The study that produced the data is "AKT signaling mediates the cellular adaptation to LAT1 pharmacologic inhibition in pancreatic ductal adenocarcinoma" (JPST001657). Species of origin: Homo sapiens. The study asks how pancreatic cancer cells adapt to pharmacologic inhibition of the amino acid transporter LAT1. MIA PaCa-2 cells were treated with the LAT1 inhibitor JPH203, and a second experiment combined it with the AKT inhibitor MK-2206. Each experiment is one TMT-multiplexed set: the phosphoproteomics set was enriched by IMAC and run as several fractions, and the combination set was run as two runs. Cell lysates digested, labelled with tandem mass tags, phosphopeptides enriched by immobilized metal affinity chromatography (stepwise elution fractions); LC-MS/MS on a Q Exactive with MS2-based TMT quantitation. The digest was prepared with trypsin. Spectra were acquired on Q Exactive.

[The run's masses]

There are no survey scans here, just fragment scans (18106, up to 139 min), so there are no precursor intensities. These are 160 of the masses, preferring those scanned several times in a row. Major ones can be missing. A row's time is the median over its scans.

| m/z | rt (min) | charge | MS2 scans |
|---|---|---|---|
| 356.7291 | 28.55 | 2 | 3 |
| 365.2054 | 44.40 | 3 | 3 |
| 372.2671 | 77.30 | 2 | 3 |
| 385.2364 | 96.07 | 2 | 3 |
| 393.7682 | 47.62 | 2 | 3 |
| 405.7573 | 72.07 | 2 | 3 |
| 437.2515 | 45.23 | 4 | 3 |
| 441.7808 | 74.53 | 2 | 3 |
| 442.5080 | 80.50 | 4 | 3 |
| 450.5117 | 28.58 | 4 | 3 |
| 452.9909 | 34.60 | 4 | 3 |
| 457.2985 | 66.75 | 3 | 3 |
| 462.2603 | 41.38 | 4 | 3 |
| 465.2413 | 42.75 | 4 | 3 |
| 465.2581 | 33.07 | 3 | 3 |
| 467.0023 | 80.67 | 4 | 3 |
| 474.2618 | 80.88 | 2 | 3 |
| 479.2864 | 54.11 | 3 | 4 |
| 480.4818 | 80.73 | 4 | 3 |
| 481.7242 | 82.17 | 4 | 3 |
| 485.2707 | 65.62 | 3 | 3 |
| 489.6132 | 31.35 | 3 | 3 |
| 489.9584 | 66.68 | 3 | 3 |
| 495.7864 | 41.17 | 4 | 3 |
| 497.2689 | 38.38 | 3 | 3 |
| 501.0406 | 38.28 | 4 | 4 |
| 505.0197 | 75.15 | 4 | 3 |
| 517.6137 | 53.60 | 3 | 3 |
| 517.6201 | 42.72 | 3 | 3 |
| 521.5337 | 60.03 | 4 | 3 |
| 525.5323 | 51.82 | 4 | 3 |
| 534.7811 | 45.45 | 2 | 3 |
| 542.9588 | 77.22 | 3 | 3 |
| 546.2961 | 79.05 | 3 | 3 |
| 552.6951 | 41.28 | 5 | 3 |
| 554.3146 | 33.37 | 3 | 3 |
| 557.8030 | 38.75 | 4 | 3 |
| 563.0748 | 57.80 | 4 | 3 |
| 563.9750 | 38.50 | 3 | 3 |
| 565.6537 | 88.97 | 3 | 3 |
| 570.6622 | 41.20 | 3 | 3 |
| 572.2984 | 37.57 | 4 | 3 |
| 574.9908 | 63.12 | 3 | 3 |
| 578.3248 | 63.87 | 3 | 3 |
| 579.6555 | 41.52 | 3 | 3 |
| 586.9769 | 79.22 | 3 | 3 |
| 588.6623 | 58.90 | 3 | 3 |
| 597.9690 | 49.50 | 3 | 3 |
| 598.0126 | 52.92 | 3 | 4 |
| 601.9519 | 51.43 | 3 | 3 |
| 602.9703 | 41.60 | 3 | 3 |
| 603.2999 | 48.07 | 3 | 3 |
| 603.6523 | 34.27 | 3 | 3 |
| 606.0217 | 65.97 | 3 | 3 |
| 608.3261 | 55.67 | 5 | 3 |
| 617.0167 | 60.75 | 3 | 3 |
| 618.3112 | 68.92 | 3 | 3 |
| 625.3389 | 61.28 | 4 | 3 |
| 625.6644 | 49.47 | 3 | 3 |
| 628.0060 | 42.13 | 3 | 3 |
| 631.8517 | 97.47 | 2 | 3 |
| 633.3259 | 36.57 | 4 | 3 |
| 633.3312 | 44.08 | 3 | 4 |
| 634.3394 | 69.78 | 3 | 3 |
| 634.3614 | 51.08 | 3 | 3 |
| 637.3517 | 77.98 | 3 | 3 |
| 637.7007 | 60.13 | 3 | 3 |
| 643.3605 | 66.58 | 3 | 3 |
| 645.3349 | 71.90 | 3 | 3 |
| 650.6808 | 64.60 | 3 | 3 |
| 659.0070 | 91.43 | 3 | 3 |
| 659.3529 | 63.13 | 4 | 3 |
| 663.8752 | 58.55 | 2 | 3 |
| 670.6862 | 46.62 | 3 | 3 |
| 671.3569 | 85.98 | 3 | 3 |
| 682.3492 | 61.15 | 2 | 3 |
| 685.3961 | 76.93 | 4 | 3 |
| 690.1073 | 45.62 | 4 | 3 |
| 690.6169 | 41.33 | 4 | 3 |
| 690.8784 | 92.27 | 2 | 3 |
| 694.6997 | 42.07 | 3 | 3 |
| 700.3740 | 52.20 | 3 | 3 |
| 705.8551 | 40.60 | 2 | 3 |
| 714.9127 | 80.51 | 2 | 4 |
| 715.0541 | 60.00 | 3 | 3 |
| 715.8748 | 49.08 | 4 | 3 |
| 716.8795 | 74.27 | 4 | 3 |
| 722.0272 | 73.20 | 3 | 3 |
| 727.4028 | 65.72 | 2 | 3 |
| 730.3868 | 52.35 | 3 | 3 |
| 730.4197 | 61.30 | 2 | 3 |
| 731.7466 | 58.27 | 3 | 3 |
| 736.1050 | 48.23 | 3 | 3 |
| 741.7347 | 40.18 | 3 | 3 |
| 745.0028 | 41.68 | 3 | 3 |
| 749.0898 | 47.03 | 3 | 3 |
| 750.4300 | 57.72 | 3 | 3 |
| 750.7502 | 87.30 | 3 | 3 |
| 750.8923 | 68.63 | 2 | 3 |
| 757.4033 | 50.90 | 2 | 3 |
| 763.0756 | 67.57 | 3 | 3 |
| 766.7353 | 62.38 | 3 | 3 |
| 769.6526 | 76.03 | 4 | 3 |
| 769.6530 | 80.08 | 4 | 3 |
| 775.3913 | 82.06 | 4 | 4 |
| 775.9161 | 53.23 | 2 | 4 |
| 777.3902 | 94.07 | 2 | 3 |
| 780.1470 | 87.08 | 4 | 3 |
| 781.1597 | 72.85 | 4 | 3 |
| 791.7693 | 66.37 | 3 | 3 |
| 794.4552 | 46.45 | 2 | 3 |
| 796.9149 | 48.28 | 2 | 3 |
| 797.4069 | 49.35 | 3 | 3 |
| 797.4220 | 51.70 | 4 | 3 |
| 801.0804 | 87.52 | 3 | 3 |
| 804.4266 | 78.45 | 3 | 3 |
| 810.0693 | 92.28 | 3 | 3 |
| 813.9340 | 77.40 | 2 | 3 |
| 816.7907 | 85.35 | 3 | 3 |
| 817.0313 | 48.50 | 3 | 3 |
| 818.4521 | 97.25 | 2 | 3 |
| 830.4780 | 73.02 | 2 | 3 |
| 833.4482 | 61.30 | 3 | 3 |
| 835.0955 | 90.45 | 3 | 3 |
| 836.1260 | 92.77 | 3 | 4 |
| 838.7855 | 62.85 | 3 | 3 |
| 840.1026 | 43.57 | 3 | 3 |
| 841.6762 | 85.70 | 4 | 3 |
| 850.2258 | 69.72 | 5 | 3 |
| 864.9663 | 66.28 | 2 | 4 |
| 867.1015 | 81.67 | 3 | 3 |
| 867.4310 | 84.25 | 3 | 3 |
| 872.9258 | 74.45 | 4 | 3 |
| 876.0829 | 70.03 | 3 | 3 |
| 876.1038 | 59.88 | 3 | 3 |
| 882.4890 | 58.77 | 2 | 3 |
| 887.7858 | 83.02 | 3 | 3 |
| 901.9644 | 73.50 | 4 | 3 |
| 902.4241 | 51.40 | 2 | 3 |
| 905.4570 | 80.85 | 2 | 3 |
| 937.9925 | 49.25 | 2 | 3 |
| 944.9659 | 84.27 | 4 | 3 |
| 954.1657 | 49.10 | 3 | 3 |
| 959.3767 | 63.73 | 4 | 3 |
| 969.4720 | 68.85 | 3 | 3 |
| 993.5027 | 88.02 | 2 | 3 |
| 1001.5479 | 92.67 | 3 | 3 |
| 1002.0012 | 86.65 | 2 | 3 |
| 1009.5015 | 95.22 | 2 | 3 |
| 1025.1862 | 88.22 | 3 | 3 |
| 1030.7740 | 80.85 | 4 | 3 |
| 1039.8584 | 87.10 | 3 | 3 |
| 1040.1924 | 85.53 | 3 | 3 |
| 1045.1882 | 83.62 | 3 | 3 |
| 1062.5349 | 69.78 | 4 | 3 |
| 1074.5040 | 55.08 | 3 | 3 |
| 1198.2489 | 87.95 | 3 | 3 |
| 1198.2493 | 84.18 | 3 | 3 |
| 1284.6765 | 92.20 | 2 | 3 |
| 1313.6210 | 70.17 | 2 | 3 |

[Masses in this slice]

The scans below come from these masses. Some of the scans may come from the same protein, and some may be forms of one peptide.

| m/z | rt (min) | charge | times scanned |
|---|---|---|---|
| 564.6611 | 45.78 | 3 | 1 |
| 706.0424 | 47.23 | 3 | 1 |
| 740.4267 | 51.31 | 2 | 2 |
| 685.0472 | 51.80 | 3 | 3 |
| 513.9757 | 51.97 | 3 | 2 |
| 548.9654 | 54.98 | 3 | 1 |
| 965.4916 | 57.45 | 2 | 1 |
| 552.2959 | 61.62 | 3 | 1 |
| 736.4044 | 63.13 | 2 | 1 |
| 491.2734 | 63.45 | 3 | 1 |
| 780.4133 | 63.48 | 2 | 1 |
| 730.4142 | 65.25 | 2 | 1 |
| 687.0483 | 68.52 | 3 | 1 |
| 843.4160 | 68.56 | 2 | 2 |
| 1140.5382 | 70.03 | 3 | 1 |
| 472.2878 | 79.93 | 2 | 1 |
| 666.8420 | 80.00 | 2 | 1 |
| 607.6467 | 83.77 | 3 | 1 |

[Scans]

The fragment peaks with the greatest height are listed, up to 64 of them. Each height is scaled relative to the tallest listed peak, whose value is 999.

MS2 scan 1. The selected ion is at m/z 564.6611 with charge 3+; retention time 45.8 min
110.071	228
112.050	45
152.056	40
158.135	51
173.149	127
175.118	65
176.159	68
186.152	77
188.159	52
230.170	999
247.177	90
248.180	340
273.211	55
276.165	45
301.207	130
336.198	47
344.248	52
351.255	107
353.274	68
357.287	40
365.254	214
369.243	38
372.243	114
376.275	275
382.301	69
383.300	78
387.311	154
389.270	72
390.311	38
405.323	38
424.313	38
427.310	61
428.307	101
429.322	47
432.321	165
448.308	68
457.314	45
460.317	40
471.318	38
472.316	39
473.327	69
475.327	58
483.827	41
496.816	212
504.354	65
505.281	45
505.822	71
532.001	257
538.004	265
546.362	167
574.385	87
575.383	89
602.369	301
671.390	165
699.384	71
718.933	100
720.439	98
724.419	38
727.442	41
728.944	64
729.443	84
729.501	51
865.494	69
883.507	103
Fragment annotation: nothing assigned
What it could be: unknown

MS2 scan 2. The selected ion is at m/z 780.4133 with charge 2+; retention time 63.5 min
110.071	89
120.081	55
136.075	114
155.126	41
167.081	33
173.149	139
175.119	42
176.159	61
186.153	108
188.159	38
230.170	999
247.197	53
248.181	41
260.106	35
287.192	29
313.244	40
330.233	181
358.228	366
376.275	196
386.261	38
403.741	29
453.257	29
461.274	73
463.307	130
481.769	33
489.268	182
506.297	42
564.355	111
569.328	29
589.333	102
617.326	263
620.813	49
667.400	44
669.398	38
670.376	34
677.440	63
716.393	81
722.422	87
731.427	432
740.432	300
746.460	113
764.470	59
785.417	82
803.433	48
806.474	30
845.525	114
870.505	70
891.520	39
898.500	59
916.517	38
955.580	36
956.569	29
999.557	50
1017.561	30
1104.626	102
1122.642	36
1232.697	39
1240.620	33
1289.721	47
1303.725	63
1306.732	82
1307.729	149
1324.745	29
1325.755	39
Fragment annotation: 230.170 tag ion, 731.427 parent-H3PO4²⁺, 358.228 b1, 617.326 b3, 376.275 y1, 489.268 b2, 330.233 a1, 463.307 y2, 845.525 y6-H3PO4, 746.460 y5-H3PO4, 564.355 y3, 589.333 a3, 1104.626 y8-H3PO4, 785.417 b5-H3PO4, 716.393 b4, 461.274 a2, 677.440 y4, 898.500 b6-H3PO4, 999.557 b7-H3PO4, 260.106 int(MQ)
What it could be:
1) [TMT6plex]-QMQVS[Phospho]LTSK[TMT6plex] (fairly confident, 90%)
From: Proteinase-activated receptor 2 (F2RL1, P55085)

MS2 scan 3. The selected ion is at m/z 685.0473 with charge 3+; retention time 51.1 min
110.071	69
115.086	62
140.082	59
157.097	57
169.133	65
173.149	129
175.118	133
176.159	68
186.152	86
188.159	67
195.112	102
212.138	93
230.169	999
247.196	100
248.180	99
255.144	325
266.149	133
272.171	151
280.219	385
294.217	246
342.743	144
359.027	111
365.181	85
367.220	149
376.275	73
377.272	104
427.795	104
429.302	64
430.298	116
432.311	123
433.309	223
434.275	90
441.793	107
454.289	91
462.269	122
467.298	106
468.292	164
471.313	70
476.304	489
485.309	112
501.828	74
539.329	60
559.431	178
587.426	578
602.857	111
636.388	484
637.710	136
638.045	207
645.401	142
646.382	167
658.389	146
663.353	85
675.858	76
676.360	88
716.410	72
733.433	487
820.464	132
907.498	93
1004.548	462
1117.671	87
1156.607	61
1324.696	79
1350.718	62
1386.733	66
Fragment annotation: 230.169 tag ion, 587.426 b1, 476.304 b5-H3PO4²⁺, 733.433 y7, 1004.548 y10, 255.144 y2-NH3, 294.217 b1²⁺, 559.431 a1, 468.292 y4, 272.171 y2, 367.220 y7²⁺, 342.743 b2²⁺, 175.118 y1, 266.149 int(PPA), 820.464 y8, 462.269 int(PPAPV), 441.793 b4²⁺, 195.112 int(PP), 907.498 y9, 716.410 y7-NH3, 539.329 y5
What it could be:
1) [TMT6plex]-K[TMT6plex]PPTS[Phospho]PSSPPAPVPR (confident, 98%)
From: Nephrocystin-4 (NPHP4, O75161)

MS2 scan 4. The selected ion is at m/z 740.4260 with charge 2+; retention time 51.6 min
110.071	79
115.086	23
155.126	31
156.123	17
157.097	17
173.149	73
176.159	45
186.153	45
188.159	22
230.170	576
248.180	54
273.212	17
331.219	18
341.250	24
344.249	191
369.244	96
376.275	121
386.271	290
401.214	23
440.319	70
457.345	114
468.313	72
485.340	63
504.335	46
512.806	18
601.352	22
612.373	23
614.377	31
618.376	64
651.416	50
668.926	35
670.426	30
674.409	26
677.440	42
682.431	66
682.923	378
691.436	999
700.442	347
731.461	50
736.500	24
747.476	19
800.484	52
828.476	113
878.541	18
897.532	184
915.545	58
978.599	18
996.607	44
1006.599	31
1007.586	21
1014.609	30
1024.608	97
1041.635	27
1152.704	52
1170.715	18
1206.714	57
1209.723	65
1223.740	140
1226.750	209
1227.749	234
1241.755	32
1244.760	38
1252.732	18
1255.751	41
Fragment annotation: 691.436 parent-H3PO4²⁺, 230.170 tag ion, 386.271 b1, 897.532 y6-H3PO4, 376.275 y1, 457.345 a2, 468.313 b2-NH3, 618.376 y3, 485.340 b2, 800.484 y5-H3PO4, 731.461 y4, 651.416 b4-H3PO4, 504.335 y2, 996.607 y7-H3PO4, 1006.599 b7-H3PO4, 601.352 y3-NH3, 878.541 b6-H3PO4
What it could be:
1) [TMT6plex]-RVPS[Phospho]INQK[TMT6plex] (confident, 99%)
From: X-linked retinitis pigmentosa GTPase regulator (RPGR, Q92834)

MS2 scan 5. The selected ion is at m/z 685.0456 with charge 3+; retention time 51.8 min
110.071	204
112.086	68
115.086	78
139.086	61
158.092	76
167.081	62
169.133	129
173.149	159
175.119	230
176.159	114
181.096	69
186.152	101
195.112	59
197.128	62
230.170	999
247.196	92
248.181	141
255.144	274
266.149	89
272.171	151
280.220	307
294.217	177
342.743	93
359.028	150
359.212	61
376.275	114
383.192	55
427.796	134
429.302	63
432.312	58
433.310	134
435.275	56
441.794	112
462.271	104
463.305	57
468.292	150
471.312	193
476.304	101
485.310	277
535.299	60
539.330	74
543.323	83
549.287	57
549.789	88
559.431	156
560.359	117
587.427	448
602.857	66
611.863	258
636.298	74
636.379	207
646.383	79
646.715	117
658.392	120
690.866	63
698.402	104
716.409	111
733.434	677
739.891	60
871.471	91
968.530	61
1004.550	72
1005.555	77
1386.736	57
The same precursor as scan 3. The peaks in common include scan 3's b2²⁺, b4²⁺, y1, y2, y4, y5, y7 and y10.
Fragment annotation: 230.170 tag ion, 733.434 y7, 587.427 b1, 255.144 y2-NH3, 611.863 b8-H3PO4²⁺, 175.119 y1, 636.379 y6, 294.217 b1²⁺, 559.431 a1, 272.171 y2, 468.292 y4, 441.794 b4²⁺, 716.409 y7-NH3, 462.271 int(PPAPV), 476.304 b5-H3PO4²⁺, 342.743 b2²⁺, 266.149 int(PPA), 1005.555 y10 13C, 158.092 y1-NH3, 539.330 y5, 1004.550 y10, 112.086 imm. R-NH3
What it could be:
1) [TMT6plex]-K[TMT6plex]PPTS[Phospho]PSSPPAPVPR (fairly confident, 85%)
2) [TMT6plex]-K[TMT6plex]PPTSPSS[Phospho]PPAPVPR (doubtful, 10%)
From: Nephrocystin-4 (NPHP4, O75161)

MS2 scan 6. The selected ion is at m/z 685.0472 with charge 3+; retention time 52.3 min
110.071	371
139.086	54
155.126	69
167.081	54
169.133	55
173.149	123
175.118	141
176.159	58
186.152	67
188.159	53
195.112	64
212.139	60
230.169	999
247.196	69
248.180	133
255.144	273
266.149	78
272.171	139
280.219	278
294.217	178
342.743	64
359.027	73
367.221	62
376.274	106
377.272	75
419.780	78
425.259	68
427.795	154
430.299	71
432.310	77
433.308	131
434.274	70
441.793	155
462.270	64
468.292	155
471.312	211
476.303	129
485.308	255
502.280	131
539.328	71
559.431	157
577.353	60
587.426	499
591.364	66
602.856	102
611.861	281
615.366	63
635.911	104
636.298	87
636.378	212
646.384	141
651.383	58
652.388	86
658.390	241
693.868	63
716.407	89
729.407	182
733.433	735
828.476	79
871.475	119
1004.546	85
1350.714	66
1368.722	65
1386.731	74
Same precursor as scan 3. The peaks in common include scan 3's b4²⁺, y1, y2, y4, y5, y7, y7²⁺ and y10.
Fragment annotation: 230.169 tag ion, 733.433 y7, 587.426 b1, 611.861 b8-H3PO4²⁺, 255.144 y2-NH3, 636.378 y6, 294.217 b1²⁺, 559.431 a1, 441.793 b4²⁺, 468.292 y4, 175.118 y1, 272.171 y2, 476.303 b5-H3PO4²⁺, 716.407 y7-NH3, 652.388 parent-H3PO4³⁺, 1004.546 y10, 266.149 int(PPA), 539.328 y5, 1368.722 y14-H3PO4, 462.270 int(PPAPV), 342.743 b2²⁺, 367.221 y7²⁺
What it could be:
1) [TMT6plex]-K[TMT6plex]PPTS[Phospho]PSSPPAPVPR (tentative, 50%)
2) [TMT6plex]-K[TMT6plex]PPTSPSS[Phospho]PPAPVPR (tentative, 45%)
From: Nephrocystin-4 (NPHP4, O75161)

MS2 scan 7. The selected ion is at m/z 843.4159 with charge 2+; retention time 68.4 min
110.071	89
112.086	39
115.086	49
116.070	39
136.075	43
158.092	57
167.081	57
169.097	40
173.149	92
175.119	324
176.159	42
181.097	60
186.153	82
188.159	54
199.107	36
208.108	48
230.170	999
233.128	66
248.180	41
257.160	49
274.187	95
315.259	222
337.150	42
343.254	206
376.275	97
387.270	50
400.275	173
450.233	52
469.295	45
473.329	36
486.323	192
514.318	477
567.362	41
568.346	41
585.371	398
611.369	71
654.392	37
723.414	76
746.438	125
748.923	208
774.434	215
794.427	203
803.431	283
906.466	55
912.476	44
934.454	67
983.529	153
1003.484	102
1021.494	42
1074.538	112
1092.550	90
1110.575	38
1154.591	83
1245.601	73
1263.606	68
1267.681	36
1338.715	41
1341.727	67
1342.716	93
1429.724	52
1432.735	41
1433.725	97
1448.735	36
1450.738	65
Fragment annotation: 230.170 tag ion, 514.318 b3, 585.371 y5, 175.119 y1, 315.259 a1, 774.434 b5, 343.254 b1, 794.427 parent-H3PO4²⁺, 486.323 a3, 400.275 b2, 746.438 a5, 1074.538 y9-H3PO4, 1003.484 b7-H3PO4, 274.187 y2, 1245.601 y11-H3PO4, 611.369 b4, 181.097 int(PT-H2O), 158.092 y1-NH3, 387.270 y3, 257.160 y2-NH3, 136.075 imm. Y, 567.362 y5-H2O, 568.346 y5-NH3, 112.086 imm. R-NH3, 654.392 y6-H3PO4, 199.107 int(PT)
What it could be:
1) [TMT6plex]-LGNPYC[Carbamidomethyl]S[Phospho]PTLVR (confident, 98%)
From: SH2 domain-containing protein 5 (SH2D5, Q6ZV89)

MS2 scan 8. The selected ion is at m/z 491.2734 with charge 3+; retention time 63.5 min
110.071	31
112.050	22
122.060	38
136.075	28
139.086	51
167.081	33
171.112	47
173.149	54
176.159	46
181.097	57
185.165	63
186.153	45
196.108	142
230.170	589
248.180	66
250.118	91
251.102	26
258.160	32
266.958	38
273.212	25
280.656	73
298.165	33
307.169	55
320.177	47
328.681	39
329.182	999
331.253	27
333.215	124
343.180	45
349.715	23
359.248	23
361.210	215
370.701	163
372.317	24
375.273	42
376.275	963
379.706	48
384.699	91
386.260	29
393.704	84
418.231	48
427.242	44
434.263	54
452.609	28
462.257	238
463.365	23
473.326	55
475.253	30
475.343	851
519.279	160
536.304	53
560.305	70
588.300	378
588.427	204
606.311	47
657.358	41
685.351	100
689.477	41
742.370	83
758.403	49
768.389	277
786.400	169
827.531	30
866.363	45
Fragment annotation: 376.275 y1, 475.343 y2, 230.170 tag ion, 588.300 b4-H3PO4, 462.257 b2, 361.210 b1, 588.427 y3, 786.400 b6-H3PO4, 519.279 b3, 333.215 a1, 685.351 b5-H3PO4, 434.263 a2, 866.363 b6-H2O, 689.477 y4, 359.248 y1-NH3
What it could be:
1) [TMT6plex]-MTGS[Phospho]PTLVK[TMT6plex] (confident, 99%)
From: Forkhead box protein P4 (FOXP4, Q8IVH2)

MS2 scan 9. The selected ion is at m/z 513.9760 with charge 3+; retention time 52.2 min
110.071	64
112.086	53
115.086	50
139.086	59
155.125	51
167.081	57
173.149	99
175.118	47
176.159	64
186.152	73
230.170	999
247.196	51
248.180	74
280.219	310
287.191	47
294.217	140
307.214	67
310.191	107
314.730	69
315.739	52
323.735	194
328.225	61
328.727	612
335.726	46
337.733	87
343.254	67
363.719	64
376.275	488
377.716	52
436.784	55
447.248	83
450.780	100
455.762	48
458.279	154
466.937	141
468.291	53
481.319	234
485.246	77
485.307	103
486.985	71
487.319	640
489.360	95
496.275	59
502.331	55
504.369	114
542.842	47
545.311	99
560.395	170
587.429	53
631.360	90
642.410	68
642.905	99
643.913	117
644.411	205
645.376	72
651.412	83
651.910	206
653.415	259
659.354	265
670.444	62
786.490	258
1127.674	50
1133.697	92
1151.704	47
Fragment annotation: 230.170 tag ion, 328.727 b2-H3PO4²⁺, 376.275 y1, 786.490 y5, 481.319 parent-H3PO4³⁺, 560.395 y3, 294.217 b1²⁺, 489.360 y2, 587.429 b1, 377.716 b2²⁺
What it could be:
1) [TMT6plex]-K[TMT6plex]S[Phospho]PEALK[TMT6plex] (confident, 99%)
From: Histone acetyltransferase KAT6A (KAT6A, Q92794)

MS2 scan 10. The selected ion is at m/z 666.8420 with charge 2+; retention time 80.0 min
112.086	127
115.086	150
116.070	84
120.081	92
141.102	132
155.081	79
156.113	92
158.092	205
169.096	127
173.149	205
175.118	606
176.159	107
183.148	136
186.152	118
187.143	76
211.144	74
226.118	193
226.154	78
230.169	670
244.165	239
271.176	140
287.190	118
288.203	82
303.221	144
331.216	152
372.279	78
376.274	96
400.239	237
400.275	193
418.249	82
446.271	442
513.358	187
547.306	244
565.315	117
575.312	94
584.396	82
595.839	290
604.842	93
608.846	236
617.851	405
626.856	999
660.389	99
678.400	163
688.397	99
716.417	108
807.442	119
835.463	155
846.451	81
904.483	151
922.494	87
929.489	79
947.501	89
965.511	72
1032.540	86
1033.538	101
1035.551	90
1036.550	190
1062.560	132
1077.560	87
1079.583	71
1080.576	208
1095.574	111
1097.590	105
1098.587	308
Fragment annotation: 230.169 tag ion, 175.118 y1, 446.271 y4, 617.851 parent-H3PO4²⁺, 547.306 b3-H3PO4, 400.239 b2-H3PO4, 158.092 y1-NH3, 835.463 y7, 331.216 b1, 904.483 y8-H3PO4, 303.221 a1, 271.176 y2-NH3, 112.086 imm. R-NH3, 688.397 y6, 660.389 b4-H3PO4, 575.312 y5, 120.081 imm. F, 947.501 b7-H3PO4, 288.203 y2, 846.451 b6-H3PO4
What it could be:
1) [TMT6plex]-TS[Phospho]FLEGTLR (confident, 98%)
From: Unconventional myosin-X (MYO10, Q9HD67)

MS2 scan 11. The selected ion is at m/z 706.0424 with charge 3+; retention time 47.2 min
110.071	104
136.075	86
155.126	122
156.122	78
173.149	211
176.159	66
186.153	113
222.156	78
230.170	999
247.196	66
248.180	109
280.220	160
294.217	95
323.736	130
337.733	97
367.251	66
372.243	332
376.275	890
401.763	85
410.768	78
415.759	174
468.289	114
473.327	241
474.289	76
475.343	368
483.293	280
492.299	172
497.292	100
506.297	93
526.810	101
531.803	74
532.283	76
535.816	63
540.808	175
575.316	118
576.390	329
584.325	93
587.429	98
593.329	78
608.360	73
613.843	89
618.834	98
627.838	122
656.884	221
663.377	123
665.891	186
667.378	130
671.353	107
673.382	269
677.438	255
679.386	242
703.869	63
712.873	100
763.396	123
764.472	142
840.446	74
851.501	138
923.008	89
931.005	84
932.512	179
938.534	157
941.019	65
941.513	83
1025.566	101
Fragment annotation: 230.170 tag ion, 376.275 y1, 475.343 y2, 372.243 b3-H3PO4²⁺, 576.390 y3, 673.382 parent-H3PO4³⁺, 677.438 y4, 540.808 b6-H3PO4²⁺, 415.759 b4-H3PO4²⁺, 938.534 y7, 764.472 y5, 851.501 y6, 627.838 b8-H3PO4²⁺, 671.353 b9-H3PO4²⁺, 1025.566 y8, 497.292 b5-H3PO4²⁺, 587.429 b1, 337.733 b2²⁺, 294.217 b1²⁺, 584.325 b7-H3PO4²⁺, 136.075 imm. Y
What it could be:
1) [TMT6plex]-K[TMT6plex]SS[Phospho]SYSSSSTTVK[TMT6plex] (fairly confident, 90%)
2) [TMT6plex]-K[TMT6plex]SSS[Phospho]YSSSSTTVK[TMT6plex] (doubtful, 5%)
From: Proteinase-activated receptor 2 (F2RL1, P55085)

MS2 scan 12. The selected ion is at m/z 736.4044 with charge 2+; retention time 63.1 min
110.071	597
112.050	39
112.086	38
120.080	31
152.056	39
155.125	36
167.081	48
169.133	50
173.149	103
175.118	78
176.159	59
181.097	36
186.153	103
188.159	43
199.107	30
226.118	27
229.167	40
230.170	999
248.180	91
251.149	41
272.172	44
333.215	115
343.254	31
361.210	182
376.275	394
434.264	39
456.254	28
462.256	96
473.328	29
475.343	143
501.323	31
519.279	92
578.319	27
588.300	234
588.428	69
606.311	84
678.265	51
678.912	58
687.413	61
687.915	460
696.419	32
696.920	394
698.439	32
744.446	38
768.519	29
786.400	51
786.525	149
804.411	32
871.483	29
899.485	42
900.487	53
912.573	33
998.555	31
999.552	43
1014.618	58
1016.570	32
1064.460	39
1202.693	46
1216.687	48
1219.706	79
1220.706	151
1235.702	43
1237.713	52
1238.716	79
Same neutral mass as scan 8, at another charge and at about the same time. The peaks in common include scan 8's b1, b2, b3, y1, y2 and y3.
Fragment annotation: 230.170 tag ion, 376.275 y1, 588.300 b4-H3PO4, 361.210 b1, 786.525 y5, 475.343 y2, 333.215 a1, 462.256 b2, 519.279 b3, 588.428 y3, 687.413 parent-H3PO4²⁺, 786.400 b6-H3PO4, 899.485 b7-H3PO4, 434.264 a2, 912.573 y7-H3PO4, 998.555 b8-H3PO4, 768.519 y5-H2O
What it could be:
1) [TMT6plex]-MTGS[Phospho]PTLVK[TMT6plex] (fairly confident, 95%)
From: Forkhead box protein P4 (FOXP4, Q8IVH2)

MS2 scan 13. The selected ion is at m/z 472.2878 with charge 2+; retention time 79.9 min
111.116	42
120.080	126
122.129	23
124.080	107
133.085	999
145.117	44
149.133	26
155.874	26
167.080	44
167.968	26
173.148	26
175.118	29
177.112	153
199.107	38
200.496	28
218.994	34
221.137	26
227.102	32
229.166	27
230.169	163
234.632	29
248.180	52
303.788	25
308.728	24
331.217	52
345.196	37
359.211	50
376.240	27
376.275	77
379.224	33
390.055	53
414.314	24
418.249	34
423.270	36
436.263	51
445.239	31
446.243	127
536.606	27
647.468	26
Fragment annotation: nothing assigned
What it could be: no peptide assigned

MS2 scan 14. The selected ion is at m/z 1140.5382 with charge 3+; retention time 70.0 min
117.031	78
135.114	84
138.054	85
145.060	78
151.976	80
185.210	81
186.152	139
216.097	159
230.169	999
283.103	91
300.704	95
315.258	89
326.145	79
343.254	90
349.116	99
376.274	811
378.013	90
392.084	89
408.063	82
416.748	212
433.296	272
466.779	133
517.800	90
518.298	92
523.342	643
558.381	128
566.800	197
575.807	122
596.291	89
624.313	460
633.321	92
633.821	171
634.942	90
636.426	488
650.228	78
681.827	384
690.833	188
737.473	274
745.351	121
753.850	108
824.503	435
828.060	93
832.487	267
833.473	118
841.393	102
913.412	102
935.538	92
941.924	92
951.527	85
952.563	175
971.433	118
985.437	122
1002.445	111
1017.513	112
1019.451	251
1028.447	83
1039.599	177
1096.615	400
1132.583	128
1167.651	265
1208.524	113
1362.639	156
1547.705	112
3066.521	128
Fragment annotation: 230.169 tag ion, 376.274 y1, 523.342 y2, 636.426 y3, 624.313 b9-H3PO4²⁺, 824.503 y5, 1096.615 y8, 681.827 b10-H3PO4²⁺, 737.473 y4, 832.487 b5-H3PO4, 1167.651 y9, 416.748 b5-H3PO4²⁺, 566.800 b8-H3PO4²⁺, 1039.599 y7, 952.563 y6, 216.097 int(SQ), 1362.639 b10-H3PO4, 1132.583 b8-H3PO4, 753.850 b12-H3PO4²⁺, 300.704 b3²⁺, 935.538 y6-NH3, 343.254 b1, 315.258 a1, 1028.447 b19-H3PO4²⁺, 145.060 int(GS)
What it could be:
1) [TMT6plex]-LTRYS[Phospho]QGDDDGSSSSGGSSVAGSQSTLFK[TMT6plex] (fairly confident, 85%)
2) [TMT6plex]-LT[Phospho]RYSQGDDDGSSSSGGSSVAGSQSTLFK[TMT6plex] (doubtful, 10%)
From: SUN domain-containing protein 2 (SUN2, Q9UH99)

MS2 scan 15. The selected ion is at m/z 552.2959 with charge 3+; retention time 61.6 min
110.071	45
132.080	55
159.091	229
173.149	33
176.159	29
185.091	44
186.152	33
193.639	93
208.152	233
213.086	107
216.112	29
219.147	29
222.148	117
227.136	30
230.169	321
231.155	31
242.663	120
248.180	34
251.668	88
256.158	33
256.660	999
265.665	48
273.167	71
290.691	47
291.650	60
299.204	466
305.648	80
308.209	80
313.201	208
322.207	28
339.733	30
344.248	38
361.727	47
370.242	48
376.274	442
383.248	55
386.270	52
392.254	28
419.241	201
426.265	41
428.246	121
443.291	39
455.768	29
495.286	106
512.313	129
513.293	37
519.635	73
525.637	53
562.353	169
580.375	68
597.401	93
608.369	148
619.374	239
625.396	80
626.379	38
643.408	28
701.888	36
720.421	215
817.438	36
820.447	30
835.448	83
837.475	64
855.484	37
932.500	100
Fragment annotation: 256.660 b3-H3PO4²⁺, 376.274 y1, 230.169 tag ion, 619.374 y3, 159.091 imm. W, 720.421 y4, 313.201 b4-H3PO4²⁺, 419.241 b6-H3PO4²⁺, 562.353 y2, 512.313 b3-H3PO4, 222.148 b2²⁺, 213.086 int(PD), 932.500 y6, 193.639 b1²⁺, 835.448 y5, 625.396 b4-H3PO4, 305.648 b3²⁺, 519.635 parent-H3PO4³⁺, 273.167 y2-NH3²⁺, 837.475 b6-H3PO4, 386.270 b1, 361.727 b5-H3PO4²⁺, 185.091 int(PD-CO), 426.265 b2-NH3, 443.291 b2, 817.438 y5-H2O
What it could be:
1) [TMT6plex]-RGS[Phospho]LPDTGWK[TMT6plex] (confident, 99%)
From: Low-density lipoprotein receptor-related protein 4 (LRP4, O75096)

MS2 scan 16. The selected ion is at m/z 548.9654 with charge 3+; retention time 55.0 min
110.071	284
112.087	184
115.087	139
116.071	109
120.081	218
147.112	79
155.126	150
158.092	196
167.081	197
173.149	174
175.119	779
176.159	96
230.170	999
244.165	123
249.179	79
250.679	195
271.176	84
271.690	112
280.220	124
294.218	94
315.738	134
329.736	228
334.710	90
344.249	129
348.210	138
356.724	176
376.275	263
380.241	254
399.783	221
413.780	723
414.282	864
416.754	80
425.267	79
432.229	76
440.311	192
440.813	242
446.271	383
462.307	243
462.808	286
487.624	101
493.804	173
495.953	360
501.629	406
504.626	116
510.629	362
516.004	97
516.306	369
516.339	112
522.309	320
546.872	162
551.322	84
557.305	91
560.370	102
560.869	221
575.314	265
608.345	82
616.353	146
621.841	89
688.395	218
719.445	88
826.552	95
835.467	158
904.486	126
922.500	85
Against scan 10, the neutral mass is about 312.20 Da heavier. Recurring here: scan 10's y1, y4, y5, y6 and y7.
Fragment annotation: 230.170 tag ion, 175.119 y1, 446.271 y4, 516.306 parent-H3PO4³⁺, 575.314 y5, 120.081 imm. F, 688.395 y6, 158.092 y1-NH3, 112.087 imm. R-NH3, 356.724 b4-H3PO4²⁺, 835.467 y7, 904.486 y8-H3PO4, 271.690 b2²⁺, 557.305 y5-H2O, 271.176 y2-NH3, 551.322 b7-H3PO4²⁺
What it could be:
1) [TMT6plex]-RRTS[Phospho]FLEGTLR (tentative, 60%)
2) [TMT6plex]-RRT[Phospho]SFLEGTLR (doubtful, 35%)
From: Unconventional myosin-X (MYO10, Q9HD67)

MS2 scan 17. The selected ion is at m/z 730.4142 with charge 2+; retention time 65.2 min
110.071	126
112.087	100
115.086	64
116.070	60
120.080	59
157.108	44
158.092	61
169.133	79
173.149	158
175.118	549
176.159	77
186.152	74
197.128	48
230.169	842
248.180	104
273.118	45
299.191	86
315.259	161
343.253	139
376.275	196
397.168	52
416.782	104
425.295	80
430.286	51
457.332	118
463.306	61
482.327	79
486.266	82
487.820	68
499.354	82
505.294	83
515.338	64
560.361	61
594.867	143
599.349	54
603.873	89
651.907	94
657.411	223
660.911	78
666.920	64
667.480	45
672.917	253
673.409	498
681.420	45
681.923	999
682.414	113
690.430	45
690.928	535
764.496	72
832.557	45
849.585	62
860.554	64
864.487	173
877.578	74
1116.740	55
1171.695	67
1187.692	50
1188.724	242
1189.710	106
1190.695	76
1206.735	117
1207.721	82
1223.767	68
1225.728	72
Fragment annotation: 230.169 tag ion, 376.275 y1, 315.259 a1, 343.253 b1, 457.332 y2-H2O, 430.286 b2, 681.420 parent-H3PO4²⁺
What it could be:
1) [TMT6plex]-ISS[Phospho]TSSLVK[TMT6plex] (doubtful, 25%)
2) [TMT6plex]-ISST[Phospho]SSLVK[TMT6plex] (doubtful, 10%)
3) [TMT6plex]-S[Phospho]ISK[TMT6plex]SRSR selected as M+1 (doubtful, 10%)
4) [TMT6plex]-ISSTSS[Phospho]LVK[TMT6plex] (doubtful, 10%)
5) none of these (tentative, 45%)
From: Transcription factor TFIIIB component B'' homolog (BDP1, A6H8Y1), if the peptide is right

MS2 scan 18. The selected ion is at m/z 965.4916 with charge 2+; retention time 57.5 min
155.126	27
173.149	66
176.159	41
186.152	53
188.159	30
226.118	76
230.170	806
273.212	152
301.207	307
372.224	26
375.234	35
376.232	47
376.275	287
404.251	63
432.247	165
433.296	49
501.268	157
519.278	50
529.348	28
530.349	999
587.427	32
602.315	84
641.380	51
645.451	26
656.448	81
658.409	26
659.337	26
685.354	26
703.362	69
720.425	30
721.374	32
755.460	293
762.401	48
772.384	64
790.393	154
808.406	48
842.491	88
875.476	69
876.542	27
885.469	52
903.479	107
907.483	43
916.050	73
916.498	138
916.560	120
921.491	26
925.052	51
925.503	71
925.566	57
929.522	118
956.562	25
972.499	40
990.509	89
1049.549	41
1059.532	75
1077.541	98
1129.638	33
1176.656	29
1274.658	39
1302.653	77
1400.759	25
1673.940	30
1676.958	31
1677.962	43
Fragment annotation: 530.349 y3, 230.170 tag ion, 301.207 b1, 755.460 y5, 376.275 y1, 432.247 b2, 501.268 b3-H2O, 790.393 b6-H2O, 273.212 a1, 916.498 parent-H3PO4²⁺, 903.479 b7-H2O, 1077.541 b9-H3PO4, 990.509 b8-H3PO4, 842.491 y6, 602.315 b4-H2O, 1302.653 b11-H3PO4, 226.118 int(PQ), 703.362 b5-H2O, 404.251 a2, 641.380 y4-NH3, 519.278 b3, 433.296 y2, 808.406 b6, 721.374 b5, 658.409 y4, 921.491 b7, 1400.759 y12-H3PO4
What it could be:
1) [TMT6plex]-AMSTTSIS[Phospho]SPQPGK[TMT6plex] (tentative, 55%)
2) [TMT6plex]-AMSTTS[Phospho]ISSPQPGK[TMT6plex] (doubtful, 15%)
3) [TMT6plex]-AMST[Phospho]TSISSPQPGK[TMT6plex] (doubtful, 15%)
4) [TMT6plex]-AMSTT[Phospho]SISSPQPGK[TMT6plex] (doubtful, 10%)
From: Drebrin-like protein (DBNL, Q9UJU6)

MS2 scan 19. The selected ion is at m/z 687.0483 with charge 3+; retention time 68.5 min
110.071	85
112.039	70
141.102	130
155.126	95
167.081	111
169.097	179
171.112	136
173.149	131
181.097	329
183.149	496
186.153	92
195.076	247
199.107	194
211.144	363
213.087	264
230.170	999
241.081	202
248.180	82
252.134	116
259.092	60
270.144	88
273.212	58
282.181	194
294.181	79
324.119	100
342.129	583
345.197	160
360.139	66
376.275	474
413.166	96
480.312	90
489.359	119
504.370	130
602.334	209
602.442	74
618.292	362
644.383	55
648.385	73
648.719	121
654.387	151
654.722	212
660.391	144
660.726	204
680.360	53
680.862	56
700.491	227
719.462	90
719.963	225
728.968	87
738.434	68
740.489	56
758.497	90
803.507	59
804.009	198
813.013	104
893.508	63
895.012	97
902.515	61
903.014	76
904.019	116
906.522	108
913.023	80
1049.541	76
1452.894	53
Fragment annotation: 230.170 tag ion, 376.275 y1, 618.292 b4, 654.722 parent-H3PO4³⁺ 13C, 602.334 b7²⁺, 345.197 b1, 654.387 parent-H3PO4³⁺, 489.359 y2, 758.497 y5-H3PO4, 602.442 y3, 680.862 b9-H3PO4²⁺ 13C, 680.360 b9-H3PO4²⁺
What it could be:
1) [TMT6plex]-DTGDLK[TMT6plex]DSS[Phospho]LLK[TMT6plex] (tentative, 55%)
2) [TMT6plex]-DTGDLK[TMT6plex]DS[Phospho]SLLK[TMT6plex] (tentative, 45%)
From: La-related protein 7 (LARP7, Q4G0J3)

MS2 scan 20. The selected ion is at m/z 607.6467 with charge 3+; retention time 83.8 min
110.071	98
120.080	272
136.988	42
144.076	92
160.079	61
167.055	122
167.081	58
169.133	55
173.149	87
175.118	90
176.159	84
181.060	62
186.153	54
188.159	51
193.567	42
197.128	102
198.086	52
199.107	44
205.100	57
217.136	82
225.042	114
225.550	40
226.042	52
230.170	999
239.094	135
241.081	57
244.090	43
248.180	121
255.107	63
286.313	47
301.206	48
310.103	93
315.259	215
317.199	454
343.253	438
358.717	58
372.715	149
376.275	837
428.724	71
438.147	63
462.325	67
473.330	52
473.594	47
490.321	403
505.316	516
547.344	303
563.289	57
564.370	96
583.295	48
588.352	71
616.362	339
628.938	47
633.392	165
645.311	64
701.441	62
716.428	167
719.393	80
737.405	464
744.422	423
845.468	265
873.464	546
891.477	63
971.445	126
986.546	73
Fragment annotation: 230.170 tag ion, 376.275 y1, 873.464 b6-H3PO4, 505.316 y2, 737.405 y4, 343.253 b1, 744.422 b5-H3PO4, 490.321 b2, 616.362 b4-H3PO4, 547.344 b3, 120.080 imm. F, 315.259 a1, 971.445 b6, 719.393 y4-H2O, 986.546 b7-H3PO4, 588.352 y3-H2O, 462.325 a2
What it could be:
1) [TMT6plex]-LFGS[Phospho]QEIMTEK[TMT6plex] (confident, 99%)
From: Histone acetyltransferase KAT6A (KAT6A, Q92794)

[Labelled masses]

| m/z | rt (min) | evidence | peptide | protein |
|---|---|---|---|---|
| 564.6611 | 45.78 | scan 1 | unknown | - |
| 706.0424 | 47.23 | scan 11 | [TMT6plex]-K[TMT6plex]SS[Phospho]SYSSSSTTVK[TMT6plex] (site uncertain) | F2RL1 |
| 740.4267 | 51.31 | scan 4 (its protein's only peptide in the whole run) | [TMT6plex]-RVPS[Phospho]INQK[TMT6plex] | RPGR (rests on one peptide) |
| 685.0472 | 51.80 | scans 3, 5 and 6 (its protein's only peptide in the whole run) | [TMT6plex]-K[TMT6plex]PPTS[Phospho]PSSPPAPVPR | NPHP4 (rests on one peptide) |
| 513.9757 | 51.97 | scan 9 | [TMT6plex]-K[TMT6plex]S[Phospho]PEALK[TMT6plex] | KAT6A |
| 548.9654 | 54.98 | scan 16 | [TMT6plex]-RRTS[Phospho]FLEGTLR (site uncertain) | MYO10 |
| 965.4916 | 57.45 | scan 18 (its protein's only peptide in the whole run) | [TMT6plex]-AMSTTSIS[Phospho]SPQPGK[TMT6plex] (site uncertain) | DBNL (rests on one peptide) |
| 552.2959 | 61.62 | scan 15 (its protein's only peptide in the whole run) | [TMT6plex]-RGS[Phospho]LPDTGWK[TMT6plex] | LRP4 (rests on one peptide) |
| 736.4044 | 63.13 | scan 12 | [TMT6plex]-MTGS[Phospho]PTLVK[TMT6plex] | FOXP4 |
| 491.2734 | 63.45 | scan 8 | [TMT6plex]-MTGS[Phospho]PTLVK[TMT6plex] | FOXP4 |
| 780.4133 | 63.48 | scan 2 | [TMT6plex]-QMQVS[Phospho]LTSK[TMT6plex] | F2RL1 |
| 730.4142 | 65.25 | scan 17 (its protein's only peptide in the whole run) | [TMT6plex]-ISS[Phospho]TSSLVK[TMT6plex] (only a guess) | BDP1, if the peptide is right (rests on one peptide) |
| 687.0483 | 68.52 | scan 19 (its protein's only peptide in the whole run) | [TMT6plex]-DTGDLK[TMT6plex]DSS[Phospho]LLK[TMT6plex] (site uncertain) | LARP7 (rests on one peptide) |
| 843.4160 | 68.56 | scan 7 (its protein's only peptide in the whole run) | [TMT6plex]-LGNPYC[Carbamidomethyl]S[Phospho]PTLVR | SH2D5 (rests on one peptide) |
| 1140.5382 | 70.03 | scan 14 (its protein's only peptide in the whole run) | [TMT6plex]-LTRYS[Phospho]QGDDDGSSSSGGSSVAGSQSTLFK[TMT6plex] (site uncertain) | SUN2 (rests on one peptide) |
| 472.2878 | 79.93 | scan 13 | unknown | - |
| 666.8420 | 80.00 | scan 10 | [TMT6plex]-TS[Phospho]FLEGTLR | MYO10 |
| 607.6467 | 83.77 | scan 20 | [TMT6plex]-LFGS[Phospho]QEIMTEK[TMT6plex] | KAT6A |

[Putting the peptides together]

- Scans 2 and 11: 2 peptides of Proteinase-activated receptor 2 (F2RL1, P55085). These scans cover residues 369-377 and 382-394 of its 397 residues.
- Scans 9 and 20: 2 peptides of Histone acetyltransferase KAT6A (KAT6A, Q92794). These scans cover residues 470-480 and 953-959 of its 2004 residues.
- Scans 10 and 16: 2 peptides of Unconventional myosin-X (MYO10, Q9HD67). These scans cover residues 1880-1890 of its 2058 residues.